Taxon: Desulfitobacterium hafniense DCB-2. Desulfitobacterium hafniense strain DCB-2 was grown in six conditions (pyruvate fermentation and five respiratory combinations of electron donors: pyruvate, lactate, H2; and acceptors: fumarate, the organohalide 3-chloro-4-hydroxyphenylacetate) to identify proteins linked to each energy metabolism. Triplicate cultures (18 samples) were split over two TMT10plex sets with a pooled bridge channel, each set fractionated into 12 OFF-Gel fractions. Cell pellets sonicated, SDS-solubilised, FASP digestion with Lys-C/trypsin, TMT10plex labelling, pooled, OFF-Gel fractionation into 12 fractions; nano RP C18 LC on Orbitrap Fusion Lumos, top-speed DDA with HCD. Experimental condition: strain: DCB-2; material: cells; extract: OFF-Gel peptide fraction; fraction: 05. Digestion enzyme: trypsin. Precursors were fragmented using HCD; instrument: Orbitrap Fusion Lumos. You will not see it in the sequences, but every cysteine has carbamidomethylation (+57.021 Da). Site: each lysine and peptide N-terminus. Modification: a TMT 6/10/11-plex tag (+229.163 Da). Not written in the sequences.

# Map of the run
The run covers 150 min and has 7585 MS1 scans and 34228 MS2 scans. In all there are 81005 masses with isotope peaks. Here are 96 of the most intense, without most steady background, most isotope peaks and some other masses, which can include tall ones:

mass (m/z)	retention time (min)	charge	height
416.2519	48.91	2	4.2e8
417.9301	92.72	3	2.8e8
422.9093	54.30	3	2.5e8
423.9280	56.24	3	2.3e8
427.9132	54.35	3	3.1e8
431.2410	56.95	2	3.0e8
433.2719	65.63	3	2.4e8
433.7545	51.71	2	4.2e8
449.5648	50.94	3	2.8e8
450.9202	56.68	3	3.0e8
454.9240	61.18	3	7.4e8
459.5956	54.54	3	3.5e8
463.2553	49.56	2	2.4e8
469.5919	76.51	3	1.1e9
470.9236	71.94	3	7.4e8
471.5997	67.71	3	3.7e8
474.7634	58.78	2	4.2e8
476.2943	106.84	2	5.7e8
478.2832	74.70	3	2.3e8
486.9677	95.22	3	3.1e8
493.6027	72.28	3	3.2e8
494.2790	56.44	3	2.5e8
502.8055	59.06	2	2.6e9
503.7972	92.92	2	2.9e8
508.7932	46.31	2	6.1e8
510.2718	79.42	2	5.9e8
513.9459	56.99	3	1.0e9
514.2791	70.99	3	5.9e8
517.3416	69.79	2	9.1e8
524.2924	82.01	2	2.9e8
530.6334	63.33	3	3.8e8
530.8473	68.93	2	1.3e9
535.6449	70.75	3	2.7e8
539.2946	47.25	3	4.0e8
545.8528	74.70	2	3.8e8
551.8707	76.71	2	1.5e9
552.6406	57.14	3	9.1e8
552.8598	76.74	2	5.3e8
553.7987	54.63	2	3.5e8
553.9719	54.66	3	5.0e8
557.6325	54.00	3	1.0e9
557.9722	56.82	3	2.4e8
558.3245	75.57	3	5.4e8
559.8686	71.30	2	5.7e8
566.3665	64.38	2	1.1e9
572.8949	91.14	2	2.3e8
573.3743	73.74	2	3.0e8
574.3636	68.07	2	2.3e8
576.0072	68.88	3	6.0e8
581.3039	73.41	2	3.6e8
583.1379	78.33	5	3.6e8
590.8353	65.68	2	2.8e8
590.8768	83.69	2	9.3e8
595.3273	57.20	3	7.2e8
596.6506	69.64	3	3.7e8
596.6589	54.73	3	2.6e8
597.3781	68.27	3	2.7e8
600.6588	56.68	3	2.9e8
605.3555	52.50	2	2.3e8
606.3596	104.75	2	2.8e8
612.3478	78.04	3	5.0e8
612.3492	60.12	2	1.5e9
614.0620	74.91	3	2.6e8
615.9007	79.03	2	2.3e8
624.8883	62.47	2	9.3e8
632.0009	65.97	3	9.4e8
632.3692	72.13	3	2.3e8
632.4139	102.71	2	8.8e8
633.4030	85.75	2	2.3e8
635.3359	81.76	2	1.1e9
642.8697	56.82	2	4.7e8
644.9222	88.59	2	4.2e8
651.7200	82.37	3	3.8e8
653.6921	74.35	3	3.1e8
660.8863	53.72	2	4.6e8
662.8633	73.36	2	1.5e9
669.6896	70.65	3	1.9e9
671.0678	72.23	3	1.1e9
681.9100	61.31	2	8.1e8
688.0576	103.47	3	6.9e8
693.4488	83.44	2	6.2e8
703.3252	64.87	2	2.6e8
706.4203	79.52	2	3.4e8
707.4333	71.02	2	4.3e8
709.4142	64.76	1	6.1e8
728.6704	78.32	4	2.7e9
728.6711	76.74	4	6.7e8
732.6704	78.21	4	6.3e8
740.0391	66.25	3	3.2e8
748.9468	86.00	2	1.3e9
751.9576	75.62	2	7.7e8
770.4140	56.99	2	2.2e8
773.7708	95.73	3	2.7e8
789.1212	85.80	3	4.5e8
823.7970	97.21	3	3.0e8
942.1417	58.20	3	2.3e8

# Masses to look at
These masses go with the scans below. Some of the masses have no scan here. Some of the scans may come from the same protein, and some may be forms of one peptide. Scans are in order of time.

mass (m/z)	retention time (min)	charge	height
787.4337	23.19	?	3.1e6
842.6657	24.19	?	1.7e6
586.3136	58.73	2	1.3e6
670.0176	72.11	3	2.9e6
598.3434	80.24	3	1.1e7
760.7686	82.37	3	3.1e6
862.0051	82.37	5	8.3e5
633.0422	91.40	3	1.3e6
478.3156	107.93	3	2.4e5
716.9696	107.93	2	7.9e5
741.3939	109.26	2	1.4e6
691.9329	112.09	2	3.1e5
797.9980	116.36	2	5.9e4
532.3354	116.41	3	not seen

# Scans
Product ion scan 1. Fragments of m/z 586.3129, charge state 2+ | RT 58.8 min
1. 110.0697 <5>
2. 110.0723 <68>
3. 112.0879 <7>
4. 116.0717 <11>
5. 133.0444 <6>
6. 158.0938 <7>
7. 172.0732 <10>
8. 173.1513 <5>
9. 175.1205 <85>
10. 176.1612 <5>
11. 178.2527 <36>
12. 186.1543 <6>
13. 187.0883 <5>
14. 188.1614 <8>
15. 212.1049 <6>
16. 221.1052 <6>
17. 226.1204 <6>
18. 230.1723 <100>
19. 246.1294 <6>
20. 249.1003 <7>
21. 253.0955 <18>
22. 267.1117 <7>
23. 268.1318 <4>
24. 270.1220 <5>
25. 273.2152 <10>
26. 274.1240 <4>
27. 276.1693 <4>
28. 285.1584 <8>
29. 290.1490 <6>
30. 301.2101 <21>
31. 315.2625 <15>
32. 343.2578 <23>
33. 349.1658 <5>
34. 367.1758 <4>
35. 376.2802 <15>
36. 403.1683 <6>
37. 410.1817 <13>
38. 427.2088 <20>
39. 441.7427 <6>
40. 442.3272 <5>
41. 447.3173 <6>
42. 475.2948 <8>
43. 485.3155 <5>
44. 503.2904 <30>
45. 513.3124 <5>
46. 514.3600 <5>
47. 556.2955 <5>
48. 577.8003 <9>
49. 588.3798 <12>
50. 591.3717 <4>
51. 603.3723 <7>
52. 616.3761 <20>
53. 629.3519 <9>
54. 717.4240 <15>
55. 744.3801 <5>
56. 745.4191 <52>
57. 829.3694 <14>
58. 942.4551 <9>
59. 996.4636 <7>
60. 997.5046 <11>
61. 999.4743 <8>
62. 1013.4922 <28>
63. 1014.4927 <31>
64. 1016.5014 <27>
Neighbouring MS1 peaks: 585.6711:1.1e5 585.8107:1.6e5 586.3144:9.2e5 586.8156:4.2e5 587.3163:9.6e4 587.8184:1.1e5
Proposed peptides: {"LCLEHDR": "99%"}
Source protein: GCN5-related N-acetyltransferase (Dhaf_0240, B8G0N9)
Fragment assignments: 110.0723 (immonium H), 112.0879 (immonium R-NH3), 133.0444 (immonium C(cam)), 158.0938 (y1-NH3), 175.1205 (y1), 230.1723 (whole tag), 246.1294 (internal CL-CO), 249.1003 (internal EH-H2O), 253.0955 (internal HD), 267.1117 (internal EH), 274.1240 (internal CL), 290.1490 (y2), 315.2625 (a1), 343.2578 (b1), 403.1683 (internal CLE), 410.1817 (y3-NH3), 427.2088 (y3), 441.7427 (b5(2+)), 475.2948 (a2), 503.2904 (b2), 577.8003 (prec-NH3(2+)), 588.3798 (a3), 616.3761 (b3), 717.4240 (a4), 745.4191 (b4), 829.3694 (y6), 997.5046 (b6)

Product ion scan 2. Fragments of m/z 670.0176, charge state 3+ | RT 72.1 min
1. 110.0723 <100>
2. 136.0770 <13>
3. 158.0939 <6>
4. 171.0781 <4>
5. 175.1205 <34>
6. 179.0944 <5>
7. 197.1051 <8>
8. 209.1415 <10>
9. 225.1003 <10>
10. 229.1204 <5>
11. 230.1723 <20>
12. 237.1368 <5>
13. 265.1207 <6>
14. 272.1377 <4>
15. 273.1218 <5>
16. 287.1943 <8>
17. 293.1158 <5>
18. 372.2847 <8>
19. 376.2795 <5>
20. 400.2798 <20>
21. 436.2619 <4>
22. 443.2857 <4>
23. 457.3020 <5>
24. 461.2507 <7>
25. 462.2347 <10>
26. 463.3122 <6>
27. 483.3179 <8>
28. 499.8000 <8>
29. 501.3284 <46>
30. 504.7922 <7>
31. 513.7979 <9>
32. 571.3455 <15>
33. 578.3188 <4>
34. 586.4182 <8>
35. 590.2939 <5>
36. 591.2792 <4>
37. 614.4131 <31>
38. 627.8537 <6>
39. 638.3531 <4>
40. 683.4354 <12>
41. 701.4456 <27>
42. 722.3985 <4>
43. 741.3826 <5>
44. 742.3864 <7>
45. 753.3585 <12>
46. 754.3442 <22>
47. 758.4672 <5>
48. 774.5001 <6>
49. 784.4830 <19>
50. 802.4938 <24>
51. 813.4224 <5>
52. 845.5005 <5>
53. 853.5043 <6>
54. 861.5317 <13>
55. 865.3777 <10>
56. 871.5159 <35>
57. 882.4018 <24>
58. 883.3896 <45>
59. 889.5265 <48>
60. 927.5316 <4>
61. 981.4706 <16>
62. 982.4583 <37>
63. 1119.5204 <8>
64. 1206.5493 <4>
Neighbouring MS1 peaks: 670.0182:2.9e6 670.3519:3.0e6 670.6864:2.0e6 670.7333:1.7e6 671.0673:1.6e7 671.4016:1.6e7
Proposed peptides: no reliable match

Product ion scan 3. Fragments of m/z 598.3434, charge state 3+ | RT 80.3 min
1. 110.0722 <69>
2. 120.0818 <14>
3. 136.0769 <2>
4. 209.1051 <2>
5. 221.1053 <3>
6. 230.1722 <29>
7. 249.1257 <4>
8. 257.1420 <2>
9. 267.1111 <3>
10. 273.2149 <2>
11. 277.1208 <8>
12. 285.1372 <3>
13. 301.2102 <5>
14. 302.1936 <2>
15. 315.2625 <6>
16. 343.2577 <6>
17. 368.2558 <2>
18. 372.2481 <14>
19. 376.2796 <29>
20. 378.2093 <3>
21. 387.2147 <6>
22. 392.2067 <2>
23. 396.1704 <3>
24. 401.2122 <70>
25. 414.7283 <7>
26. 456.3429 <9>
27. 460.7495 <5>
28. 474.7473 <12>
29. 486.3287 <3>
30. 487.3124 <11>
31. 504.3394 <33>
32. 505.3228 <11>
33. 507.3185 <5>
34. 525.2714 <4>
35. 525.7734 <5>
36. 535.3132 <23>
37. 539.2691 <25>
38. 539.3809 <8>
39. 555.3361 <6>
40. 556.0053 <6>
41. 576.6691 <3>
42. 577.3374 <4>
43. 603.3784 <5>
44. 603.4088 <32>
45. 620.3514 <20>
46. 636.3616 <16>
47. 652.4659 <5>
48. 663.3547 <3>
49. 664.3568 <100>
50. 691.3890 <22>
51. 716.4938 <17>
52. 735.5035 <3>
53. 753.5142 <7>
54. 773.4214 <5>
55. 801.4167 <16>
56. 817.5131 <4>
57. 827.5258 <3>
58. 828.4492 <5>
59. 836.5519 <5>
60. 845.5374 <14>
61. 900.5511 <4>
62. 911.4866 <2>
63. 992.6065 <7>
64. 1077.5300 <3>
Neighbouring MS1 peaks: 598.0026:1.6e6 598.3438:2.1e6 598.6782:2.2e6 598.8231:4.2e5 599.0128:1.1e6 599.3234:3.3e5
Proposed peptides: {"AAYEHFEIVQK": "99%"}
Source protein: GCN5-related N-acetyltransferase (Dhaf_2153, B8FS49)
Fragment assignments: 110.0722 (immonium H), 120.0818 (immonium F), 136.0769 (immonium Y), 230.1722 (whole tag), 249.1257 (internal FE-CO), 257.1420 (internal HF-CO), 267.1111 (internal EH), 273.2149 (a1), 277.1208 (internal FE), 285.1372 (internal HF), 301.2102 (b1), 372.2481 (b2), 376.2796 (y1), 392.2067 (b5-H2O(2+)), 401.2122 (b5(2+)), 474.7473 (b6(2+)), 486.3287 (y2-H2O), 487.3124 (y2-NH3), 504.3394 (y2), 507.3185 (a3), 535.3132 (b3), 539.2691 (b7(2+)), 603.4088 (y3), 636.3616 (a4), 664.3568 (b4), 716.4938 (y4), 773.4214 (a5), 801.4167 (b5), 827.5258 (y5-H2O), 845.5374 (y5), 992.6065 (y6), 1077.5300 (b7)

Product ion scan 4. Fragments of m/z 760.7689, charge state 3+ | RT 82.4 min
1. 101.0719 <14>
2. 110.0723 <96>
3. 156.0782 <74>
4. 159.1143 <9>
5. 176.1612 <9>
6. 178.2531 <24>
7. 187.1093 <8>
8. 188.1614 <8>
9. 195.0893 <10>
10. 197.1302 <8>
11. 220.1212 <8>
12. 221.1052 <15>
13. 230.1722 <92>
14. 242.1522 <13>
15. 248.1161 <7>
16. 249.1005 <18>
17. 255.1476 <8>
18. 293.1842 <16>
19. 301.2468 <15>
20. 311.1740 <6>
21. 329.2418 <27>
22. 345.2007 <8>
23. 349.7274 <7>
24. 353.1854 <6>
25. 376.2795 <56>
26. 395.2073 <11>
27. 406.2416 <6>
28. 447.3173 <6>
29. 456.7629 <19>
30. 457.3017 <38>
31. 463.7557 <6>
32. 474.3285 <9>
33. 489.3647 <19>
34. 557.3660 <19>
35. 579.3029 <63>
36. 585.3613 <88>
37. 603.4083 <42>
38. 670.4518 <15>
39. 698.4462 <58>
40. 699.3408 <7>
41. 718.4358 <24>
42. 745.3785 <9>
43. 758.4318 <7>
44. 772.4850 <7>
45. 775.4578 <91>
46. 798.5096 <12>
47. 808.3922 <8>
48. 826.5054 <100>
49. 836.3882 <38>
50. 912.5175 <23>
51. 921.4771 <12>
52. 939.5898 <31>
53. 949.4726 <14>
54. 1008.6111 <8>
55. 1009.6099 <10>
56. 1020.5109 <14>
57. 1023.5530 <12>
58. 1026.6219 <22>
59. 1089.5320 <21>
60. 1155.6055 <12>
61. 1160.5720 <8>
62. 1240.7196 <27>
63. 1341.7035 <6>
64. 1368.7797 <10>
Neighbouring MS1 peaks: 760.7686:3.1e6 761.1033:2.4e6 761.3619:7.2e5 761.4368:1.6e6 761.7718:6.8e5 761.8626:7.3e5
Proposed peptides: {"VQQLQISVDQHGDNLK": "99%"}
Fragment assignments: 101.0719 (immonium Q), 110.0723 (immonium H), 159.1143 (internal SV-CO), 187.1093 (internal SV), 195.0893 (internal HG), 230.1722 (whole tag), 242.1522 (internal QL), 301.2468 (a1), 329.2418 (b1), 376.2795 (y1), 456.7629 (y6(2+)), 457.3017 (b2), 489.3647 (y2), 557.3660 (a3), 585.3613 (b3), 603.4083 (y3), 670.4518 (a4), 698.4462 (b4), 718.4358 (y4), 758.4318 (y5-NH3), 775.4578 (y5), 798.5096 (a5), 826.5054 (b5), 912.5175 (y6), 939.5898 (b6), 1008.6111 (b7-H2O), 1009.6099 (b7-H2O iso1), 1023.5530 (y7-NH3), 1026.6219 (b7), 1155.6055 (y8), 1240.7196 (b9), 1341.7035 (y10), 1368.7797 (b10)

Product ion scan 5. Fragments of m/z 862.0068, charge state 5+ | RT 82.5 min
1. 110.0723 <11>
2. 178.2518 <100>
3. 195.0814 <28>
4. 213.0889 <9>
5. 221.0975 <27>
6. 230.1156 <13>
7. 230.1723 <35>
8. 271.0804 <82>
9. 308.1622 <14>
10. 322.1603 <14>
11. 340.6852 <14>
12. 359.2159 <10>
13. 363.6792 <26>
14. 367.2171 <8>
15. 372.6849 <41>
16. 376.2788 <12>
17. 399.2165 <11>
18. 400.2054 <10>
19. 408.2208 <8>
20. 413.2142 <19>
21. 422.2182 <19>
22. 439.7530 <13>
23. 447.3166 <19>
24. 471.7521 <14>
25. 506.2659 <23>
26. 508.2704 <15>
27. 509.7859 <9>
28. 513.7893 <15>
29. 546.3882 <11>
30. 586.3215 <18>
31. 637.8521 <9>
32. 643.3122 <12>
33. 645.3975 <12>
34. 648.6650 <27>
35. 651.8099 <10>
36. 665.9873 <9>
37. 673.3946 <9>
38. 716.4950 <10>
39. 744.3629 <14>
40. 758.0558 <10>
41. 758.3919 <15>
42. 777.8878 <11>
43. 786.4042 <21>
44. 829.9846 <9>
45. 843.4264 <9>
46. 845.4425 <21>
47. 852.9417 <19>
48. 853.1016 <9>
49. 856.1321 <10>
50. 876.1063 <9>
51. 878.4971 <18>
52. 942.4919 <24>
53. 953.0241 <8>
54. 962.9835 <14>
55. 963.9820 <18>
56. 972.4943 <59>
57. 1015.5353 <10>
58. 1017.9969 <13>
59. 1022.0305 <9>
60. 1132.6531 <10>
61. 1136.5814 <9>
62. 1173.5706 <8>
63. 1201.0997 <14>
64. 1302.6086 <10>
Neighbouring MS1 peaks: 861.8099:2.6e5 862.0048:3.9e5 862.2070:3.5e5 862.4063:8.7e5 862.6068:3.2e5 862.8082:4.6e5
Proposed peptides: no peptide assigned

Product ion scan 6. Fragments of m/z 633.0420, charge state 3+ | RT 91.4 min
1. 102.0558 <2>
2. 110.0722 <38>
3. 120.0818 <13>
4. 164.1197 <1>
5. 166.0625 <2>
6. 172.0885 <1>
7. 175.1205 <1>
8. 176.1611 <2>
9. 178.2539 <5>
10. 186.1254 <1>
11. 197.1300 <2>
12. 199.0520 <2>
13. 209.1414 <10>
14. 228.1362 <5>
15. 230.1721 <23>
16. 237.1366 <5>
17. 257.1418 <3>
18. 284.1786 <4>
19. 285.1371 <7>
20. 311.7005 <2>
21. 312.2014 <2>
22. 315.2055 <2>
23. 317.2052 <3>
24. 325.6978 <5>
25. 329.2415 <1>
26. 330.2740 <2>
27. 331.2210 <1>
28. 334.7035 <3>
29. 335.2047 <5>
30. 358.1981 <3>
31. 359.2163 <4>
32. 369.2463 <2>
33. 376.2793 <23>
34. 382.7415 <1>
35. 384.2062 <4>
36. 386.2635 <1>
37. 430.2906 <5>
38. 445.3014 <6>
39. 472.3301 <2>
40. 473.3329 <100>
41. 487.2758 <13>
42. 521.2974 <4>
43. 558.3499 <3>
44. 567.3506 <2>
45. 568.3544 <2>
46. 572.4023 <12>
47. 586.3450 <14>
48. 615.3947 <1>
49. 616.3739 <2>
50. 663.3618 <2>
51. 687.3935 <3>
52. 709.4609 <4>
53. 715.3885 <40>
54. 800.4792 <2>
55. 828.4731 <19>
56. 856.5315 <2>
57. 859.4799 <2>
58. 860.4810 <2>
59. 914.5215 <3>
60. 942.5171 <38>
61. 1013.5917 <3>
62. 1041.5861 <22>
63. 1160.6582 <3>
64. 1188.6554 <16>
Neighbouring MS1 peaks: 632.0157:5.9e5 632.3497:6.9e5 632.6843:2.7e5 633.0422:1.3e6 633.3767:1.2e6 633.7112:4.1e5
Proposed peptides: {"EQVEINVFHVPK": "99%"}
Source protein: Cupin type-2 domain-containing protein (Dhaf_0703, B8FVY1)
Fragment assignments: 102.0558 (immonium E), 110.0722 (immonium H), 120.0818 (immonium F), 197.1300 (internal VP), 209.1414 (internal HV-CO), 228.1362 (internal QV), 230.1721 (whole tag), 237.1366 (internal HV), 257.1418 (internal FH-CO), 285.1371 (internal FH), 331.2210 (a1), 359.2163 (b1), 376.2793 (y1), 384.2062 (internal VFH), 473.3329 (y2), 487.2758 (b2), 558.3499 (a3), 572.4023 (y3), 586.3450 (b3), 663.3618 (b9(2+)), 687.3935 (a4), 709.4609 (y4), 715.3885 (b4), 800.4792 (a5), 828.4731 (b5), 856.5315 (y5), 914.5215 (a6), 942.5171 (b6), 1013.5917 (a7), 1041.5861 (b7), 1160.6582 (a8), 1188.6554 (b8)

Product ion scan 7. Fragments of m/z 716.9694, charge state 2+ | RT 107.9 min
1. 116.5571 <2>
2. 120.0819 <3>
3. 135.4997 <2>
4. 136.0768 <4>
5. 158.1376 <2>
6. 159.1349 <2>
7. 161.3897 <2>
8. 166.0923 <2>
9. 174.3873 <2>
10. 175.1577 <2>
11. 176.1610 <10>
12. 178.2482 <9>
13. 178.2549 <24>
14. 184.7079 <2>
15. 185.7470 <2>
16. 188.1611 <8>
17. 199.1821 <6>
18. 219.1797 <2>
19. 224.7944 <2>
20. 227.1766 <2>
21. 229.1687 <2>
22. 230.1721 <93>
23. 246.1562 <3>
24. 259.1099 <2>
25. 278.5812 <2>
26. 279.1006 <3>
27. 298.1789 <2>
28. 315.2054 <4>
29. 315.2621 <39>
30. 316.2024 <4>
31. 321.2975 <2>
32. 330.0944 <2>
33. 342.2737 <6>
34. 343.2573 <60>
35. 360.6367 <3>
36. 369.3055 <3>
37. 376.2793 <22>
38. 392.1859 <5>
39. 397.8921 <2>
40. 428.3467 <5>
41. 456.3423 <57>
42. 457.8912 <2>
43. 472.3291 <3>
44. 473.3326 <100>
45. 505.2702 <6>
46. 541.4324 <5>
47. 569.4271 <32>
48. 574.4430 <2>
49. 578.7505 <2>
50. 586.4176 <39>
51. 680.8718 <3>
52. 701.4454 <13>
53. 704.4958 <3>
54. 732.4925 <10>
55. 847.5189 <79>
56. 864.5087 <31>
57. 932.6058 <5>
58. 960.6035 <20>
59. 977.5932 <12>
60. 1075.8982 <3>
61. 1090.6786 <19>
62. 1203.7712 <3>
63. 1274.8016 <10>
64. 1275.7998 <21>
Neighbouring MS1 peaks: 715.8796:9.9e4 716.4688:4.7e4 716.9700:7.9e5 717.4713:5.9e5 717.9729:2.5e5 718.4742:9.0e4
Proposed peptides: {"ILIYDLPK": "99%"}
Source protein: Transcriptional regulator, Crp/Fnr family (Dhaf_2618, B8FVD5)
Fragment assignments: 136.0768 (immonium Y), 199.1821 (internal LI-CO), 227.1766 (internal LI), 230.1721 (whole tag), 279.1006 (internal YD), 315.2621 (a1), 343.2573 (b1), 376.2793 (y1), 392.1859 (internal IYD), 428.3467 (a2), 456.3423 (b2), 473.3326 (y2), 505.2702 (internal LIYD), 541.4324 (a3), 569.4271 (b3), 586.4176 (y3), 701.4454 (y4), 704.4958 (a4), 732.4925 (b4), 847.5189 (b5), 864.5087 (y5), 932.6058 (a6), 960.6035 (b6), 977.5932 (y6), 1090.6786 (y7)

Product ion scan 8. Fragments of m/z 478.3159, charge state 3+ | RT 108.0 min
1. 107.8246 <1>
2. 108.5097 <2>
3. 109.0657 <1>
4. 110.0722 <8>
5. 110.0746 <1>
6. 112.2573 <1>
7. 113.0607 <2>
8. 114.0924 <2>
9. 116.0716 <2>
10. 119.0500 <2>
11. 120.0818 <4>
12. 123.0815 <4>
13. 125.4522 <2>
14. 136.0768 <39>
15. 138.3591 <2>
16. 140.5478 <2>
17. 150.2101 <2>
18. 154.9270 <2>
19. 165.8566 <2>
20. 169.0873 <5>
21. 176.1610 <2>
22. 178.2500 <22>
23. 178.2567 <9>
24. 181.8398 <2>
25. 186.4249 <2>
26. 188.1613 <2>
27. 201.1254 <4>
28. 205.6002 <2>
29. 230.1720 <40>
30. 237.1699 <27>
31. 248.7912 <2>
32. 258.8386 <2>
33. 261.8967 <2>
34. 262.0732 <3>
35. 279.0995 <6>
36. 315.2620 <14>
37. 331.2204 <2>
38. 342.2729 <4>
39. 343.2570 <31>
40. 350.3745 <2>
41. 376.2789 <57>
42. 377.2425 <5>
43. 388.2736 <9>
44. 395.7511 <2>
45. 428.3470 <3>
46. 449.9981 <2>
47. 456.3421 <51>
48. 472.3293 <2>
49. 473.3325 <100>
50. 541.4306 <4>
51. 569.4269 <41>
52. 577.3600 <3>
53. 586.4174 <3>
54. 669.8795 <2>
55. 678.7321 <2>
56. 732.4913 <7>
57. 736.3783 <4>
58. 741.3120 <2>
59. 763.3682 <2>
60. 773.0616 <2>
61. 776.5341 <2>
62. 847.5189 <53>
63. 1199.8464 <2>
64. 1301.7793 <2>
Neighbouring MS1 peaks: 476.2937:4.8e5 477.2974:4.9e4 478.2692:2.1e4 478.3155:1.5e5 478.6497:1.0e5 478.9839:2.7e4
The same neutral mass as scan 7, in a different charge state and at about the same time. Recurring here: that scan's b1, b2, b3, b4, b5, y1, y2 and y3.
Proposed peptides: {"ILIYDLPK": "99%"}
Source protein: Transcriptional regulator, Crp/Fnr family (Dhaf_2618, B8FVD5)
Fragment assignments: 136.0768 (immonium Y), 230.1720 (whole tag), 237.1699 (y2(2+)), 279.0995 (internal YD), 315.2620 (a1), 343.2570 (b1), 376.2789 (y1), 428.3470 (a2), 456.3421 (b2), 473.3325 (y2), 541.4306 (a3), 569.4269 (b3), 586.4174 (y3), 732.4913 (b4), 847.5189 (b5)

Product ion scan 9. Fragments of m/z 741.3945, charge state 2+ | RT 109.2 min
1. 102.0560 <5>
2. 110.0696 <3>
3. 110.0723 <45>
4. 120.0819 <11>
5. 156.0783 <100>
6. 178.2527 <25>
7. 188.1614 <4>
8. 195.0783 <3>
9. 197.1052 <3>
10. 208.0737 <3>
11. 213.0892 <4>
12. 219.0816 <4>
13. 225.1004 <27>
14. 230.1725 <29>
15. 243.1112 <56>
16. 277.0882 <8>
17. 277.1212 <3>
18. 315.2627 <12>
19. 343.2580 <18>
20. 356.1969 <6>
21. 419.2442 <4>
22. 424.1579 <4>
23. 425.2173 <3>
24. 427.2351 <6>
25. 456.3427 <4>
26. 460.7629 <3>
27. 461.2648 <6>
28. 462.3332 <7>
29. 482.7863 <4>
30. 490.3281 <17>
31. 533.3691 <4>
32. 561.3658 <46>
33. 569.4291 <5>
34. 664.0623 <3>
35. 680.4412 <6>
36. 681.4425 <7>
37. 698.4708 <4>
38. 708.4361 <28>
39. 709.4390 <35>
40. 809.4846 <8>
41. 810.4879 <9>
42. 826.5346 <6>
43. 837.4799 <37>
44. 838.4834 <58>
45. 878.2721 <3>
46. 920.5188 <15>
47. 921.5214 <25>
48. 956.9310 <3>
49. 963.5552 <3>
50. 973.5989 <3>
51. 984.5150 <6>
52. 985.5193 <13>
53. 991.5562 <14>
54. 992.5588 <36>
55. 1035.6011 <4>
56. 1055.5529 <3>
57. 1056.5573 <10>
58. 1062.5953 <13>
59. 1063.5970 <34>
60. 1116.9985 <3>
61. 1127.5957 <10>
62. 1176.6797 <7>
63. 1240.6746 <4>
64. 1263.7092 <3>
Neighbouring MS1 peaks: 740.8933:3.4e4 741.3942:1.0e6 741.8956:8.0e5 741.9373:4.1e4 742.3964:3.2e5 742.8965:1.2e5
Proposed peptides: {"LFAFEM[+15.9949]AALSH": "99%"}
Source protein: Transcriptional regulator, Crp/Fnr family (Dhaf_2618, B8FVD5)
Fragment assignments: 102.0560 (immonium E), 110.0723 (immonium H), 120.0819 (immonium F), 156.0783 (y1), 219.0816 (internal M[+15.9949]A), 225.1004 (y2-H2O), 230.1725 (whole tag), 243.1112 (y2), 277.0882 (internal EM[+15.9949]), 277.1212 (internal FE), 315.2627 (a1), 343.2580 (b1), 356.1969 (y3), 424.1579 (internal FEM[+15.9949]), 427.2351 (y4), 462.3332 (a2), 490.3281 (b2), 533.3691 (a3), 561.3658 (b3), 680.4412 (a4), 708.4361 (b4), 809.4846 (a5), 837.4799 (b5), 920.5188 (b6-CH4SO), 984.5150 (b6), 991.5562 (b7-CH4SO), 1055.5529 (b7), 1062.5953 (b8-CH4SO)

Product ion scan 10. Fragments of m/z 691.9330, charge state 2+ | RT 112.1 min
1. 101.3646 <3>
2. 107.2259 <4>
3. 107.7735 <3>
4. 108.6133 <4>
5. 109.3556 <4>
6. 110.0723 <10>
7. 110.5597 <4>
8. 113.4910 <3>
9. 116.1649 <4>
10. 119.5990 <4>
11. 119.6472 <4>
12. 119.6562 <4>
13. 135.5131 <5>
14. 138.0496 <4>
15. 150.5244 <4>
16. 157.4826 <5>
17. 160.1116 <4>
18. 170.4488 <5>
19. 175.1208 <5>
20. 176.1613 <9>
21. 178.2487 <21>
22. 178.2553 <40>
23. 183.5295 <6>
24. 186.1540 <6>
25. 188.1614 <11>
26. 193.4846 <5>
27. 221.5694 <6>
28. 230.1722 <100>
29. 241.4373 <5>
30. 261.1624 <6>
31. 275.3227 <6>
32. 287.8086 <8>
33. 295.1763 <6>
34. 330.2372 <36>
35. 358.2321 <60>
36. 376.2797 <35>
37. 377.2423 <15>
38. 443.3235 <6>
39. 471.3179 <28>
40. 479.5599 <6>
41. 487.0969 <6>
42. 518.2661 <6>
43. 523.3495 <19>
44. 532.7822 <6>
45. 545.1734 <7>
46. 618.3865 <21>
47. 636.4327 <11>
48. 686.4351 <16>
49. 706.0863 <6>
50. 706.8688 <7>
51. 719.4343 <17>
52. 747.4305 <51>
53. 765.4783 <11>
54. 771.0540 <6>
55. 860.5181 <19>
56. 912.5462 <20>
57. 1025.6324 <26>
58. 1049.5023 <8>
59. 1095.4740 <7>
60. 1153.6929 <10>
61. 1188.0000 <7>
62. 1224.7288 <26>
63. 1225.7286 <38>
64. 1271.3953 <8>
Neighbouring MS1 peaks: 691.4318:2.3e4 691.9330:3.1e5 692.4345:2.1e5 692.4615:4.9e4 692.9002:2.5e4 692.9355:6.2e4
Proposed peptides: {"QLFEIFK": "99%"}
Source protein: Transcriptional regulator, Crp/Fnr family (Dhaf_2618, B8FVD5)
Fragment assignments: 230.1722 (whole tag), 330.2372 (a1), 358.2321 (b1), 376.2797 (y1), 443.3235 (a2), 471.3179 (b2), 523.3495 (y2), 618.3865 (b3), 636.4327 (y3), 719.4343 (a4), 747.4305 (b4), 765.4783 (y4), 860.5181 (b5), 912.5462 (y5), 1025.6324 (y6)

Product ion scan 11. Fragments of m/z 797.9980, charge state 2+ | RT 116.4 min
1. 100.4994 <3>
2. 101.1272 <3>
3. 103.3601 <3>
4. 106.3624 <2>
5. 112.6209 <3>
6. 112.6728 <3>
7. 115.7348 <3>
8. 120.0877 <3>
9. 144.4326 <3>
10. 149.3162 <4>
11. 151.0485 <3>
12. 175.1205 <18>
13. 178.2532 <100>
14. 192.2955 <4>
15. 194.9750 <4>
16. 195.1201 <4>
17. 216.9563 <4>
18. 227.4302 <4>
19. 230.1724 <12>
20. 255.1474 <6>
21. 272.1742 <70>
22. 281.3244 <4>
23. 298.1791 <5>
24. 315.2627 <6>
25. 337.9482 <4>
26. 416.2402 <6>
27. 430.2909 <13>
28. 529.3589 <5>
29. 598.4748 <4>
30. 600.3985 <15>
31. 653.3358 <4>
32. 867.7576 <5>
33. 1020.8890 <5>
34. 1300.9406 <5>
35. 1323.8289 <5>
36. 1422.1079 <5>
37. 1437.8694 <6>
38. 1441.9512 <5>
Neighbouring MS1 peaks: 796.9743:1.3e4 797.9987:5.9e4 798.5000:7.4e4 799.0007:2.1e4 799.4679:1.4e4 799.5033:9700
Proposed peptides: {"LSVAPLSVLVDPR": "90%"}
Source protein: Cobalamin synthesis protein P47K (Dhaf_1916, B8FR41)
Fragment assignments: 175.1205 (y1), 230.1724 (whole tag), 255.1474 (y2-NH3), 272.1742 (y2), 298.1791 (internal PLS), 315.2627 (a1), 430.2909 (b2), 529.3589 (b3), 600.3985 (b4), 1323.8289 (b11)

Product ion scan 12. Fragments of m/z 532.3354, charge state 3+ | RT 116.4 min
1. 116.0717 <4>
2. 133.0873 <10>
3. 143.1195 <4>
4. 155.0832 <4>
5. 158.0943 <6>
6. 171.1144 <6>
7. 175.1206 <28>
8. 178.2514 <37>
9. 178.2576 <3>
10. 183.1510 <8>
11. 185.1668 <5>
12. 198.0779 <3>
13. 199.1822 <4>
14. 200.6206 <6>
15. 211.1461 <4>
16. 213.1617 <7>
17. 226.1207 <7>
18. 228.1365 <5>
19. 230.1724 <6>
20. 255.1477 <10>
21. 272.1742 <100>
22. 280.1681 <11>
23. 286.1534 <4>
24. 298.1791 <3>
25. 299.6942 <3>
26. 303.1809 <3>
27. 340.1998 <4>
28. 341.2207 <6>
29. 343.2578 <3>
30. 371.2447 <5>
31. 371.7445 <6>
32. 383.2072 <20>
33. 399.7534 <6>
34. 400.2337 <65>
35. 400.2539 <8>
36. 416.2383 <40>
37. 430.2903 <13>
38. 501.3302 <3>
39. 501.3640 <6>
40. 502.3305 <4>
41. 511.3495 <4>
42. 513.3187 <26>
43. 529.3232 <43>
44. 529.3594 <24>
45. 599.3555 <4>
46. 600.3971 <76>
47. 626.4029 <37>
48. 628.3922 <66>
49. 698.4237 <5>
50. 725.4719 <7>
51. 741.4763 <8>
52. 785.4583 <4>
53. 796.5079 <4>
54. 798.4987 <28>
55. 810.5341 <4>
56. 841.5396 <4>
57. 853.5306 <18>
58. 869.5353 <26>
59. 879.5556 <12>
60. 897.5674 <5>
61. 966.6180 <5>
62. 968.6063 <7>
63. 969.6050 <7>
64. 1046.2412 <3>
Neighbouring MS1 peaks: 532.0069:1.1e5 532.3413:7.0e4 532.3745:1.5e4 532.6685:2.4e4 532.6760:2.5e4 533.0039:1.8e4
Same neutral mass as scan 11, at another charge and at about the same time. The peaks in common include that scan's b2, b3, b4, y1 and y2.
Proposed peptides: {"LSVAPLSVLVDPR": "99%"}
Source protein: Cobalamin synthesis protein P47K (Dhaf_1916, B8FR41)
Fragment assignments: 158.0943 (y1-NH3), 175.1206 (y1), 230.1724 (whole tag), 255.1477 (y2-NH3), 272.1742 (y2), 280.1681 (internal PLS-H2O), 298.1791 (internal PLS), 343.2578 (b1), 430.2903 (b2), 501.3640 (a3), 511.3495 (b3-H2O), 529.3594 (b3), 599.3555 (y5), 600.3971 (b4), 698.4237 (y6), 785.4583 (y7), 810.5341 (b6), 879.5556 (b7-H2O), 897.5674 (b7)
Likely also present: ADLVIGAVLIPGAR, 3+, precursor 532.01. Ions: 303.1809 (y3), 400.2337 (y4), 416.2383 (b2), 513.3187 (y5), 529.3232 (b3), 626.4029 (y6), 628.3922 (b4), 725.4719 (y7), 741.4763 (b5), 796.5079 (y8), 798.4987 (b6), 853.5306 (y9), 869.5353 (b7), 966.6180 (y10), 968.6063 (b8)

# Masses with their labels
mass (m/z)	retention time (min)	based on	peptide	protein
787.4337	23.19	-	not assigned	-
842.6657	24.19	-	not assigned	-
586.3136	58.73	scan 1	LCLEHDR	GCN5-related N-acetyltransferase (B8G0N9)
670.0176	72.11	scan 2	not assigned	-
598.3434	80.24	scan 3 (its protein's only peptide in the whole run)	AAYEHFEIVQK	GCN5-related N-acetyltransferase (B8FS49) (rests on one peptide)
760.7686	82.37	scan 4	VQQLQISVDQHGDNLK	-
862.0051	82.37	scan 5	not assigned	-
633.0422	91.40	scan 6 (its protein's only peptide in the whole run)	EQVEINVFHVPK	Cupin type-2 domain-containing protein (B8FVY1) (rests on one peptide)
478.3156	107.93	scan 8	ILIYDLPK	Transcriptional regulator, Crp/Fnr family (B8FVD5)
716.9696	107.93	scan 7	ILIYDLPK	Transcriptional regulator, Crp/Fnr family (B8FVD5)
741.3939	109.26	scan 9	LFAFEM[+15.9949]AALSH	Transcriptional regulator, Crp/Fnr family (B8FVD5)
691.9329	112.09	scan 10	QLFEIFK	Transcriptional regulator, Crp/Fnr family (B8FVD5)
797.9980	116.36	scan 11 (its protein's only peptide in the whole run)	LSVAPLSVLVDPR	Cobalamin synthesis protein P47K (B8FR41) (rests on one peptide)
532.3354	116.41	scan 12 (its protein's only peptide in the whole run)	LSVAPLSVLVDPR	Cobalamin synthesis protein P47K (B8FR41) (rests on one peptide)

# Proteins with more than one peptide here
- Scans 7, 8, 9 and 10: 3 peptides of Transcriptional regulator, Crp/Fnr family (Dhaf_2618, B8FVD5). These scans cover residues 81-91, 107-113 and 210-217 of its 228 residues.